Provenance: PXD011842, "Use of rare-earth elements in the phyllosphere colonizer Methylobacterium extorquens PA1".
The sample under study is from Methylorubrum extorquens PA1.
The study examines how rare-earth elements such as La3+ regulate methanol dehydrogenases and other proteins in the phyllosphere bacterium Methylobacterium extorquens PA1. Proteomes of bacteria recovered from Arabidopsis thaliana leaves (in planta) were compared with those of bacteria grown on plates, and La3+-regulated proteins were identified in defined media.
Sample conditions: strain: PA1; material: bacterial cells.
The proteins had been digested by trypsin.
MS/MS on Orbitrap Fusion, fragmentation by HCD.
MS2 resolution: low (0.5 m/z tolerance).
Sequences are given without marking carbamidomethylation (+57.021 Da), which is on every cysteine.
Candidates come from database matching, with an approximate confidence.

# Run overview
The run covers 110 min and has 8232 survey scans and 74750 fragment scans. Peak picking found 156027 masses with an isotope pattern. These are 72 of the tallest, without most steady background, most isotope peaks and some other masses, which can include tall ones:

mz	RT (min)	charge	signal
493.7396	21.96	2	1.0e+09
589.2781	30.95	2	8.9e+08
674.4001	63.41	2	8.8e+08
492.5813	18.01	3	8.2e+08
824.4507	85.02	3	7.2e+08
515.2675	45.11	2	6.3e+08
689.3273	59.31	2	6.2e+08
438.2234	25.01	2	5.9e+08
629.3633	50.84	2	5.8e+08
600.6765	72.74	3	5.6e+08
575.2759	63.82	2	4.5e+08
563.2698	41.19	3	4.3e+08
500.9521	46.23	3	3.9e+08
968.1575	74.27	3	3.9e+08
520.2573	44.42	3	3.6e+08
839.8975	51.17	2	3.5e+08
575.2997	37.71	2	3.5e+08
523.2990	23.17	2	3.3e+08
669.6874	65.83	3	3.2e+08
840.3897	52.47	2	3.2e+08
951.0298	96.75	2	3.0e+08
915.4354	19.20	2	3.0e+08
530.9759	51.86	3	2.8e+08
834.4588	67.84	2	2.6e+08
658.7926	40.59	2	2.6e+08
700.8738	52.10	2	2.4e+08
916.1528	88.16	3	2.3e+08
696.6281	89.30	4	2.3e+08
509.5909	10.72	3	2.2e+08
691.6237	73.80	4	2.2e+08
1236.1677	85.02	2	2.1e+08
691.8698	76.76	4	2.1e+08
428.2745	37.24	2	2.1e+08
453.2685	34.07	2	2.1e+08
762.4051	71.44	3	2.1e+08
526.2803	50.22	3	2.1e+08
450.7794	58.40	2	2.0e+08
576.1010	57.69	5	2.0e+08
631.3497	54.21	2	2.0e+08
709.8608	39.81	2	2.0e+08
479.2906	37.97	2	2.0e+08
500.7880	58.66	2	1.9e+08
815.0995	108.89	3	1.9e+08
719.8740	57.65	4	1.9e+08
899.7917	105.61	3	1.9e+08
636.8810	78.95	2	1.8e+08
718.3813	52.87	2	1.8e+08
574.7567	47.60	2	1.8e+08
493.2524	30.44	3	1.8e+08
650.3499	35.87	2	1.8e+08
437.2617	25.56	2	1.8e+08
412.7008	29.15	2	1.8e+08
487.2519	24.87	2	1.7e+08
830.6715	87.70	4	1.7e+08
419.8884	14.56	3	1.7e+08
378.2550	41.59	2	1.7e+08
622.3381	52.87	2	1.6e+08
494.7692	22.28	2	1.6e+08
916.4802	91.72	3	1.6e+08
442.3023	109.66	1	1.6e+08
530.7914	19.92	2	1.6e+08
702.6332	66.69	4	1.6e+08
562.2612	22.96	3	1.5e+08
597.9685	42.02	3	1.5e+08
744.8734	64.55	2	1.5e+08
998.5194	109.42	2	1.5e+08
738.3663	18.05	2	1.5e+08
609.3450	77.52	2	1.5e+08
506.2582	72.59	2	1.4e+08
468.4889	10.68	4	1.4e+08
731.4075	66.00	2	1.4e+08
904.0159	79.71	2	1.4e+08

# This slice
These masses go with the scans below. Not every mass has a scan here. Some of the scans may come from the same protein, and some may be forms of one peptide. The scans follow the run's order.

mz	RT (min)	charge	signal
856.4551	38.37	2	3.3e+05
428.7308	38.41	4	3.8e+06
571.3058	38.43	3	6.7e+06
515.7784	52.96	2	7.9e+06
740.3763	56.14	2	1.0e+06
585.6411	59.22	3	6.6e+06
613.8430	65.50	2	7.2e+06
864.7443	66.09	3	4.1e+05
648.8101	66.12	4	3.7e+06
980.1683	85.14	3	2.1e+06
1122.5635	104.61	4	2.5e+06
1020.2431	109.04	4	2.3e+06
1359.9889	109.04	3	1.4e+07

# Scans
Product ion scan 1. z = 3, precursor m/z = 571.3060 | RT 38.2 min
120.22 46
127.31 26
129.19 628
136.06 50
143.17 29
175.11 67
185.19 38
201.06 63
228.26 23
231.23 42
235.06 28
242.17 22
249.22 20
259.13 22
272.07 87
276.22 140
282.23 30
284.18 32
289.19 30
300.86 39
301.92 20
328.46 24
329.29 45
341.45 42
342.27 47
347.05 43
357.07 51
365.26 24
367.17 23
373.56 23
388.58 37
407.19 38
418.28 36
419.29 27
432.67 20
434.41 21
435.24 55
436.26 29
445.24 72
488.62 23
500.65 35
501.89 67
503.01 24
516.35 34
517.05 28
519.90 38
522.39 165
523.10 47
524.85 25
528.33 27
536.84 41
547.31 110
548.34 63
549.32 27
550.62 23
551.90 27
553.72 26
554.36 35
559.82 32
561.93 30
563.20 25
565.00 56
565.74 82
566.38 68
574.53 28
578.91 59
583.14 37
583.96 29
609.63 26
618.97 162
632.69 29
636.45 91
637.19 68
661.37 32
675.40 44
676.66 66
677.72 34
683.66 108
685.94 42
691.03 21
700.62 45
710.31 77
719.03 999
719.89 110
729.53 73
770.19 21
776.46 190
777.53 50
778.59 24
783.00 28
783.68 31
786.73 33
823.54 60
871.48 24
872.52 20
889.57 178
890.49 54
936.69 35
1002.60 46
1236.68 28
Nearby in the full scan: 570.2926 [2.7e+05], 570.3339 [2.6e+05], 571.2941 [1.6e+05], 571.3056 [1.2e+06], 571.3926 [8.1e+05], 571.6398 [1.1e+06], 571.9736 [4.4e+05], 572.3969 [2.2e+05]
Fragment matches: 175.11 [y1], 289.19 [y3], 418.28 [y4], 675.40 [y6], 776.46 [y7], 889.57 [y8], 445.24 [y8++], 1002.60 [y9], 501.89 [y9++], 1236.68 [y11], 618.97 [y11++], 683.66 [y12++], 719.03 [y13++], 783.00 [y14++], 522.39 [y14+++], 276.22 [b2], 823.54 [b7], 547.31 [y5 or b5], 565.74 [precursor-H2O+++], 136.06 [Imm-Y], 777.53 [y7 isotope], 890.49 [y8 isotope]
Proposed sequence: FKAEAYILTKEEGGR, 0.99
Protein: Elongation factor Tu (tuf, A0AAX3WDS1, Methylorubrum extorquens)

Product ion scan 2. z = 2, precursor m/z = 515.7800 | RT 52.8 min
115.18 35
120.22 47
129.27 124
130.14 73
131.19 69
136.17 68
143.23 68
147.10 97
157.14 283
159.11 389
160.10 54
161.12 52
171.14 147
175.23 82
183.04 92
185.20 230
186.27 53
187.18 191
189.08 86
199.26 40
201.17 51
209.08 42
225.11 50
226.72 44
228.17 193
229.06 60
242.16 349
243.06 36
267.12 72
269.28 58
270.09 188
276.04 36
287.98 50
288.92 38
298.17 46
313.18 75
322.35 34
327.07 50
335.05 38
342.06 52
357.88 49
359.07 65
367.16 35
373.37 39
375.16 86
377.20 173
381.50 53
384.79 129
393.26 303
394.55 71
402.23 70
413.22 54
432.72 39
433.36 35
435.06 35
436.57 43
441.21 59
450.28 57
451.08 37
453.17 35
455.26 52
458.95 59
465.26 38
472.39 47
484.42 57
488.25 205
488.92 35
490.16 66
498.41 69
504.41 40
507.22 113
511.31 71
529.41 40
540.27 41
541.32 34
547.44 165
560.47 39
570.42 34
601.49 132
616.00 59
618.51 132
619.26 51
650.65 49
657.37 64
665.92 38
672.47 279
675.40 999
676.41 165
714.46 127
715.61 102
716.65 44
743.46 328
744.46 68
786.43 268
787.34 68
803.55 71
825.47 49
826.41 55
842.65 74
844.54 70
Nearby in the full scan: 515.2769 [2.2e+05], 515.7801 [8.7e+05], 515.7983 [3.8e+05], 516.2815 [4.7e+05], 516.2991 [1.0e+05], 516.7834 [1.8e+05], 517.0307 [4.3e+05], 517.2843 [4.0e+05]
Fragment matches: 175.23 [y1], 786.43 [y8], 488.25 [b5], 601.49 [b6], 672.47 [b7], 743.46 [b8], 157.14 [y1-H2O], 298.17 [b3-H2O], 507.22 [precursor-H2O++], 744.46 [b8 isotope], 787.34 [y8 isotope]
Proposed sequence: DEAATLAAIR, 0.50; SVEPEDLLK as its M+1 isotope, 0.20
More than one peptide fits the precursor and some of the fragments.
Protein: Type II toxin-antitoxin system ParD family antitoxin (KEC54_00395, A0AAX3WR60, Methylorubrum extorquens), if the peptide is right

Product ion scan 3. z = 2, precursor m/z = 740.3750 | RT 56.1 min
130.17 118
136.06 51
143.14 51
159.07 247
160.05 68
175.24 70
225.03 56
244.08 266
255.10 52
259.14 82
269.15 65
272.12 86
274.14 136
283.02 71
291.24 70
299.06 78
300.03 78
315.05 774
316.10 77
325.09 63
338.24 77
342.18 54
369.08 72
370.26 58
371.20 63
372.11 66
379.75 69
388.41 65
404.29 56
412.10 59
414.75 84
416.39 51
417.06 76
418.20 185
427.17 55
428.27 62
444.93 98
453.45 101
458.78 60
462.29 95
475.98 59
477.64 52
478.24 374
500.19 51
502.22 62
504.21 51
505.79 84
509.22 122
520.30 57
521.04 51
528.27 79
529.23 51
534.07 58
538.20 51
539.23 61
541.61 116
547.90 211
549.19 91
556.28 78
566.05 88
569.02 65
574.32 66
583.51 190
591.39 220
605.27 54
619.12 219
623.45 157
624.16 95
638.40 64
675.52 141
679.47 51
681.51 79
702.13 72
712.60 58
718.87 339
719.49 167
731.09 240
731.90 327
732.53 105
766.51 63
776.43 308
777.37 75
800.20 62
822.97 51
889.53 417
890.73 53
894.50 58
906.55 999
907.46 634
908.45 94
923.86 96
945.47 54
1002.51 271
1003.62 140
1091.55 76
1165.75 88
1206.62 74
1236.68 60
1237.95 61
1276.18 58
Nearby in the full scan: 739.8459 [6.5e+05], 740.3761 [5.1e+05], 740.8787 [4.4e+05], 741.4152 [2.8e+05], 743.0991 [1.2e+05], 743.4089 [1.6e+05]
Against scan 1, this peptide measures about 232.16 Da lighter. Recurring here: scan 1's y1, y4, y6, y7, y8, y9, y11 and y11++. Moved by the same mass: scan 1's b7 to 591.39 (b5 here).
Fragment matches: 175.24 [y1], 418.20 [y4], 675.52 [y6], 776.43 [y7], 889.53 [y8], 1002.51 [y9], 1165.75 [y10], 583.51 [y10++], 1236.68 [y11], 619.12 [y11++], 244.08 [b2], 315.05 [b3], 478.24 [b4], 591.39 [b5], 272.12 [y3-NH3], 136.06 [Imm-Y], 777.37 [y7 isotope], 890.73 [y8 isotope], 1003.62 [y9 isotope]
Proposed sequence: (carb)-AEAYILTKEEGGR, 0.90
Protein: Elongation factor Tu (tuf, A0AAX3WDS1, Methylorubrum extorquens)

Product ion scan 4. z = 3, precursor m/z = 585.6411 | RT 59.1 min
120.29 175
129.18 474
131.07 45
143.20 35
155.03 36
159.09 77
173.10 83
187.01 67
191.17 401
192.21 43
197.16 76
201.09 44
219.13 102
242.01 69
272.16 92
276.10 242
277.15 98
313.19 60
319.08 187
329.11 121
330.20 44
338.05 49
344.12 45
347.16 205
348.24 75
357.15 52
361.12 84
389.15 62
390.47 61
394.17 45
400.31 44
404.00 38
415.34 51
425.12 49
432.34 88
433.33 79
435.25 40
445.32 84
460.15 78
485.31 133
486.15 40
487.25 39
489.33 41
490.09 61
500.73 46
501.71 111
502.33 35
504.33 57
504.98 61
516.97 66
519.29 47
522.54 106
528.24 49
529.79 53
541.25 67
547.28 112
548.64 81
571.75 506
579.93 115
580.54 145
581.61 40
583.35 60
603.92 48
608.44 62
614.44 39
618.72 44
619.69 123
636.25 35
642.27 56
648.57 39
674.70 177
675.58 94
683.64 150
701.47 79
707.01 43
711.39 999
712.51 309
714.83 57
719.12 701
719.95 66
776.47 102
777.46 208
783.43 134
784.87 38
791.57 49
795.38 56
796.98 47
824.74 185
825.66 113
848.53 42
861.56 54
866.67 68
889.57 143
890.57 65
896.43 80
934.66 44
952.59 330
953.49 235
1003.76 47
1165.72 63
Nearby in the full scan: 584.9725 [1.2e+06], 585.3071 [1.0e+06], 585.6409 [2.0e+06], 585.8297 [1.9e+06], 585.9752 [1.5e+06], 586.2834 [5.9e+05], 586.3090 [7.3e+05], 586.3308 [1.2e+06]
Fragment matches: 547.28 [y5], 776.47 [y7], 889.57 [y8], 445.32 [y8++], 501.71 [y9++], 1165.72 [y10], 583.35 [y10++], 683.64 [y12++], 719.12 [y13++], 522.54 [y14+++], 191.17 [b1], 319.08 [b2], 519.29 [b4], 272.16 [y3-NH3], 579.93 [precursor-H2O+++], 120.29 [Imm-F], 890.57 [y8 isotope]
Proposed sequence: (carb)-FKAEAYILTKEEGGR, 0.50; FK(carb)AEAYILTKEEGGR, 0.40
The fragments leave the site open.
Protein: Elongation factor Tu (tuf, A0AAX3WDS1, Methylorubrum extorquens)

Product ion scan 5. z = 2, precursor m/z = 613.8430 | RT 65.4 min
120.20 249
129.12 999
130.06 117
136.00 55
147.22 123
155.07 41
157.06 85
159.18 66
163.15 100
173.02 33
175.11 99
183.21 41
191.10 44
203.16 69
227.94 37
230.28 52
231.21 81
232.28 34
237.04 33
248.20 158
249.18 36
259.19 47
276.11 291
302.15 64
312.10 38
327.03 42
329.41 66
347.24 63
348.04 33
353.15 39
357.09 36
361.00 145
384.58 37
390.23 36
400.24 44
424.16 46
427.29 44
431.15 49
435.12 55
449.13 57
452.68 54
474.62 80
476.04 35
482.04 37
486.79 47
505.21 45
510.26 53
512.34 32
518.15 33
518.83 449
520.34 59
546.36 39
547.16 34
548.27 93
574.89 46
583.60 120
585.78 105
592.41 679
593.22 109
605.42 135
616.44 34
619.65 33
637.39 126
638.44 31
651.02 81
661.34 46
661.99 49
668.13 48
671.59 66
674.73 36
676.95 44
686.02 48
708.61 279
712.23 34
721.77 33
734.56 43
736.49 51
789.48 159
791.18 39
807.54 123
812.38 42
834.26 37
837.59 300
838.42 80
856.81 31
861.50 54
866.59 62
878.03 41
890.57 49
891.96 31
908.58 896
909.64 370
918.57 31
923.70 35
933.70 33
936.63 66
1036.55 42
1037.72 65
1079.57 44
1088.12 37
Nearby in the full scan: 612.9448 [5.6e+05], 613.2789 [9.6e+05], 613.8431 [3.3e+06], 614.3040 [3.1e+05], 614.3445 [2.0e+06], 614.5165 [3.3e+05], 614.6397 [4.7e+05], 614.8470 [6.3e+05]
Fragment matches: 147.22 [y1], 248.20 [y2], 361.00 [y3], 474.62 [y4], 637.39 [y5], 708.61 [y6], 837.59 [y7], 908.58 [y8], 518.83 [y9++], 191.10 [b1], 390.23 [b3], 866.59 [b7], 129.12 [y1-H2O], 230.28 [y2-H2O], 231.21 [y2-NH3], 890.57 [y8-H2O], 302.15 [b2-NH3], 163.15 [a1], 120.20 [Imm-F], 136.00 [Imm-Y], 638.44 [y5 isotope], 838.42 [y7 isotope], 909.64 [y8 isotope]
Proposed sequence: (carb)-FKAEAYILTK, 0.90
Protein: Elongation factor Tu (tuf, A0AAX3WDS1, Methylorubrum extorquens)

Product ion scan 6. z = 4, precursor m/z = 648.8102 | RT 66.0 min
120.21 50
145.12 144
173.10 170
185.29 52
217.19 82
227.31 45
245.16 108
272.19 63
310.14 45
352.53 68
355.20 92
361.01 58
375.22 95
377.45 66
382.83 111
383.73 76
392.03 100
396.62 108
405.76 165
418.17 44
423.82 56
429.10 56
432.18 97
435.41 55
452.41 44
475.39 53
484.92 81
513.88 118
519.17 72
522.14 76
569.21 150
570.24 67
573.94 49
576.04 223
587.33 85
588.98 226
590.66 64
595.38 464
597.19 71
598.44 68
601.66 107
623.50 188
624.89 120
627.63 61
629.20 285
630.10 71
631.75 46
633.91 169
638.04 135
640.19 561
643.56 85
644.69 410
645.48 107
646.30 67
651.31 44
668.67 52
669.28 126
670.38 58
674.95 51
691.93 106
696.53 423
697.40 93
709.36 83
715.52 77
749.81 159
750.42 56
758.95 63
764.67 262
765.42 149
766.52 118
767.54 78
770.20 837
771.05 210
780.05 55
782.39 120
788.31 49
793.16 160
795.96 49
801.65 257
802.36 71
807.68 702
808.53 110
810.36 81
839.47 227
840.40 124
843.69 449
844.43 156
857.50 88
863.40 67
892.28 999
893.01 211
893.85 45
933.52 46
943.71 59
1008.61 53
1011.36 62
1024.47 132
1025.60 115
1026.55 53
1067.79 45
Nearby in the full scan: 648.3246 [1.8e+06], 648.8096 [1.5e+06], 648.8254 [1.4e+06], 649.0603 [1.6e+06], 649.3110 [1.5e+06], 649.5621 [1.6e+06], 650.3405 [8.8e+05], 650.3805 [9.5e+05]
Fragment matches: 857.50 [y6], 696.53 [y10++], 770.20 [y11++], 513.88 [y11+++], 843.69 [y12++], 892.28 [y13++], 595.38 [y13+++], 764.67 [y18+++], 807.68 [y19+++], 173.10 [b1], 709.36 [b6], 355.20 [b6++], 810.36 [b7], 405.76 [b7++], 601.66 [b10++], 839.47 [y6-H2O], 145.12 [a1], 644.69 [precursor-H2O++++], 120.21 [Imm-F], 840.40 [y6-H2O isotope]
Proposed sequence: (carb)-EEGGRHTPFFTNYRPQFYFR, 0.85
Protein: Elongation factor Tu (tuf, A0AAX3WDS1, Methylorubrum extorquens)

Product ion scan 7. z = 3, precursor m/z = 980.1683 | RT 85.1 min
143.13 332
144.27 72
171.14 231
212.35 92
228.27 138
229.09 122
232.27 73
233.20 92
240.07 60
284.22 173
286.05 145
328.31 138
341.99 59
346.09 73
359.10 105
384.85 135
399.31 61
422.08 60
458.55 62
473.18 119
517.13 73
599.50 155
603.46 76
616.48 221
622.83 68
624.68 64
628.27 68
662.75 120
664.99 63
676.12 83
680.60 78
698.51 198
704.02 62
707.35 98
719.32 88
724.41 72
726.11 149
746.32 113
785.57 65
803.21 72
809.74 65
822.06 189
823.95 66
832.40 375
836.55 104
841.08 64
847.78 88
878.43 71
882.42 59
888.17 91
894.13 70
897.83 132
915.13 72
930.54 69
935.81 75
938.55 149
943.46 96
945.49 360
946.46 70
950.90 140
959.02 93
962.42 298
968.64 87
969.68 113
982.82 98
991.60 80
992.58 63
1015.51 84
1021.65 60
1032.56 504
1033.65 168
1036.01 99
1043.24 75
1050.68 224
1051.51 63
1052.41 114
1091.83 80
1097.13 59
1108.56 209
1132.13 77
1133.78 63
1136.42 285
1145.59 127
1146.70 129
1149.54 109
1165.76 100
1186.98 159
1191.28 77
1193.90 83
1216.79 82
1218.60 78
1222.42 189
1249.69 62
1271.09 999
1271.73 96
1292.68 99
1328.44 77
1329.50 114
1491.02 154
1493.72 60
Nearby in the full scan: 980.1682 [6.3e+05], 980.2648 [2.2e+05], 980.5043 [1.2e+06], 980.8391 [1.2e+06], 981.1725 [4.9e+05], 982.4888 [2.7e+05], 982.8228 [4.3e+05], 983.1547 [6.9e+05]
Fragment matches: 603.46 [y5], 832.40 [y7], 945.49 [y8], 1032.56 [y9], 1145.59 [y10], 1292.68 [y11], 1136.42 [y21++], 1186.98 [y22++], 1222.42 [y23++], 1271.09 [y24++], 847.78 [y24+++], 1328.44 [y25++], 171.14 [b2], 284.22 [b3], 399.31 [b4], 823.95 [b17++], 897.83 [b18++], 1015.51 [y9-NH3], 707.35 [b8-H2O], 143.13 [a2], 946.46 [y8 isotope], 1033.65 [y9 isotope]
Proposed sequence: GIIDPATGRPIGANDPTFLSINDELADR, 0.99
Protein: NADH-quinone oxidoreductase subunit B (nuoB, A9W1N2, Methylorubrum extorquens)

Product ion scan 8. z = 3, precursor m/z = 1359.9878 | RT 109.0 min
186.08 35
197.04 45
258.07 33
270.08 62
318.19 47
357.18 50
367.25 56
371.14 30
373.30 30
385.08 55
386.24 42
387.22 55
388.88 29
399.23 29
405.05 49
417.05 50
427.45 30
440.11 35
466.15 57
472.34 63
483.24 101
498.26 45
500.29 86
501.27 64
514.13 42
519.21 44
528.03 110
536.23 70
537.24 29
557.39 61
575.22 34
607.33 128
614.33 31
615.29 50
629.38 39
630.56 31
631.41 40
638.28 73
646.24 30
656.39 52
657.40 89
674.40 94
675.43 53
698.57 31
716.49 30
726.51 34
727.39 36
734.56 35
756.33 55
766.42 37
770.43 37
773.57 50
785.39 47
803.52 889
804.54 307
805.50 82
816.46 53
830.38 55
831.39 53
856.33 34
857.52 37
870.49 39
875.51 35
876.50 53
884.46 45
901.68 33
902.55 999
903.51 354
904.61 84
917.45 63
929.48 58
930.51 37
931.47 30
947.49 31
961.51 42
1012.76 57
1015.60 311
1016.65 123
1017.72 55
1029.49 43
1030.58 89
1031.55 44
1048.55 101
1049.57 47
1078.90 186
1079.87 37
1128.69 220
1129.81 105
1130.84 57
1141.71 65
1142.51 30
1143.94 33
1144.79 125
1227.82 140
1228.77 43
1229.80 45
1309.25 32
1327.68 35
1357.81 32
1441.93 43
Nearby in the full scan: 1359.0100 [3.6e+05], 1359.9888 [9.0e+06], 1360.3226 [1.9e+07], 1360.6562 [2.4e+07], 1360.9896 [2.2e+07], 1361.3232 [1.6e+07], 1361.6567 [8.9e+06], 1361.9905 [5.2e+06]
Fragment matches: 536.23 [y4], 607.33 [y5], 803.52 [y7], 902.55 [y8], 1015.60 [y9], 1128.69 [y10], 1227.82 [y11], 1441.93 [y13], 1078.90 [y20++], 318.19 [b3], 575.22 [b6], 674.40 [b7], 1048.55 [b10], 387.22 [y3-H2O], 519.21 [y4-NH3], 785.39 [y7-H2O], 884.46 [y8-H2O], 399.23 [b4-H2O], 500.29 [b5-H2O], 656.39 [b7-H2O], 917.45 [b9-H2O], 657.40 [b7-NH3 or b13-H2O++], 537.24 [y4 isotope], 675.43 [b7 isotope], 804.54 [y7 isotope], 903.51 [y8 isotope], 1016.65 [y9 isotope], 1049.57 [b10 isotope], 1129.81 [y10 isotope], 1228.77 [y11 isotope]
Proposed sequence: TTDVTGVCTLPEGTEMVMPGDNVTMDVVLIVPVAMEEK, 0.90
Protein: Elongation factor Tu (tuf, A0AAX3WDS1, Methylorubrum extorquens)

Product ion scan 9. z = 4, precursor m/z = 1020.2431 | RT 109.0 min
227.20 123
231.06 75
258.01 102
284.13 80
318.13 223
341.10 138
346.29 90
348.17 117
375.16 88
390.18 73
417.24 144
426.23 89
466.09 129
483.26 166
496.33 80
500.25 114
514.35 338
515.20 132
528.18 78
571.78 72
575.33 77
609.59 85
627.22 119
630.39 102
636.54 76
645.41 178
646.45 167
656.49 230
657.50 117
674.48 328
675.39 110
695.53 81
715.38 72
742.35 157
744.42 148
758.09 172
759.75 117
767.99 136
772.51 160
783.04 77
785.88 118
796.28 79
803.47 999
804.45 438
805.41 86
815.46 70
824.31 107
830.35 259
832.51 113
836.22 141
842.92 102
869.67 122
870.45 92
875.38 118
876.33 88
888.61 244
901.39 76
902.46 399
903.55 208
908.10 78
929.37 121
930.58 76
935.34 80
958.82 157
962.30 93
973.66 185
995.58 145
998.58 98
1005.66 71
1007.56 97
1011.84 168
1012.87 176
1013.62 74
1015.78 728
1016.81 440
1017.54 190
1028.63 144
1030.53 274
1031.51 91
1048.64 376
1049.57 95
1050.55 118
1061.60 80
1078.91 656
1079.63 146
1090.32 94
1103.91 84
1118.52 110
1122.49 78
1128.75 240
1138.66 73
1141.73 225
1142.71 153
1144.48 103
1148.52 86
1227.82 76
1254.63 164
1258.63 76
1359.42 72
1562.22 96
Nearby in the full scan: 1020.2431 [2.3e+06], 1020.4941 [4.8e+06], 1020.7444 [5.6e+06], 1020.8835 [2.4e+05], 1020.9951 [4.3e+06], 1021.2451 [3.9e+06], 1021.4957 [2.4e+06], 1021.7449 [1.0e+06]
Same neutral mass as scan 8, in a different charge state and at about the same time. The peaks in common include scan 8's b6, b7, b10, y7, y8, y10, y11 and y20++.
Fragment matches: 803.47 [y7], 902.46 [y8], 1128.75 [y10], 1227.82 [y11], 1078.91 [y20++], 318.13 [b3], 417.24 [b4], 575.33 [b6], 674.48 [b7], 1048.64 [b10], 998.58 [y9-NH3], 656.49 [b7-H2O], 1144.48 [y21++ or b22-H2O++], 657.50 [b7-H2O isotope], 675.39 [b7 isotope], 804.45 [y7 isotope], 903.55 [y8 isotope], 1049.57 [b10 isotope]
Proposed sequence: TTDVTGVCTLPEGTEMVMPGDNVTMDVVLIVPVAMEEK, 0.90
Protein: Elongation factor Tu (tuf, A0AAX3WDS1, Methylorubrum extorquens)

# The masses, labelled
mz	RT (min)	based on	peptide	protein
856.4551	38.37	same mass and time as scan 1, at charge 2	FKAEAYILTKEEGGR	tuf
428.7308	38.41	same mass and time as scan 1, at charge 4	FKAEAYILTKEEGGR	tuf
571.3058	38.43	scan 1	FKAEAYILTKEEGGR	tuf
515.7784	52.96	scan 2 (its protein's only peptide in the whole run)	DEAATLAAIR (uncertain)	Type II toxin-antitoxin system ParD family antitoxin (A0AAX3WR60), if the peptide is right (rests on one peptide)
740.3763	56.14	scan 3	(carb)-AEAYILTKEEGGR	tuf
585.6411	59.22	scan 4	(carb)-FKAEAYILTKEEGGR (site uncertain)	tuf
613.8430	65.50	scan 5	(carb)-FKAEAYILTK	tuf
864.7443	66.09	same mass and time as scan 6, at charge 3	(carb)-EEGGRHTPFFTNYRPQFYFR	tuf
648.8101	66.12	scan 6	(carb)-EEGGRHTPFFTNYRPQFYFR	tuf
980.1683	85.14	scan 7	GIIDPATGRPIGANDPTFLSINDELADR	nuoB
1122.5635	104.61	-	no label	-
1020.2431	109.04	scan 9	TTDVTGVCTLPEGTEMVMPGDNVTMDVVLIVPVAMEEK	tuf
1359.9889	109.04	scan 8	TTDVTGVCTLPEGTEMVMPGDNVTMDVVLIVPVAMEEK	tuf

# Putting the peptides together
- Scans 1, 3, 4, 5, 6, 8 and 9: 5 peptides of Elongation factor Tu (tuf, A0AAX3WDS1, Methylorubrum extorquens). These scans cover residues 307-374 of its 396 residues.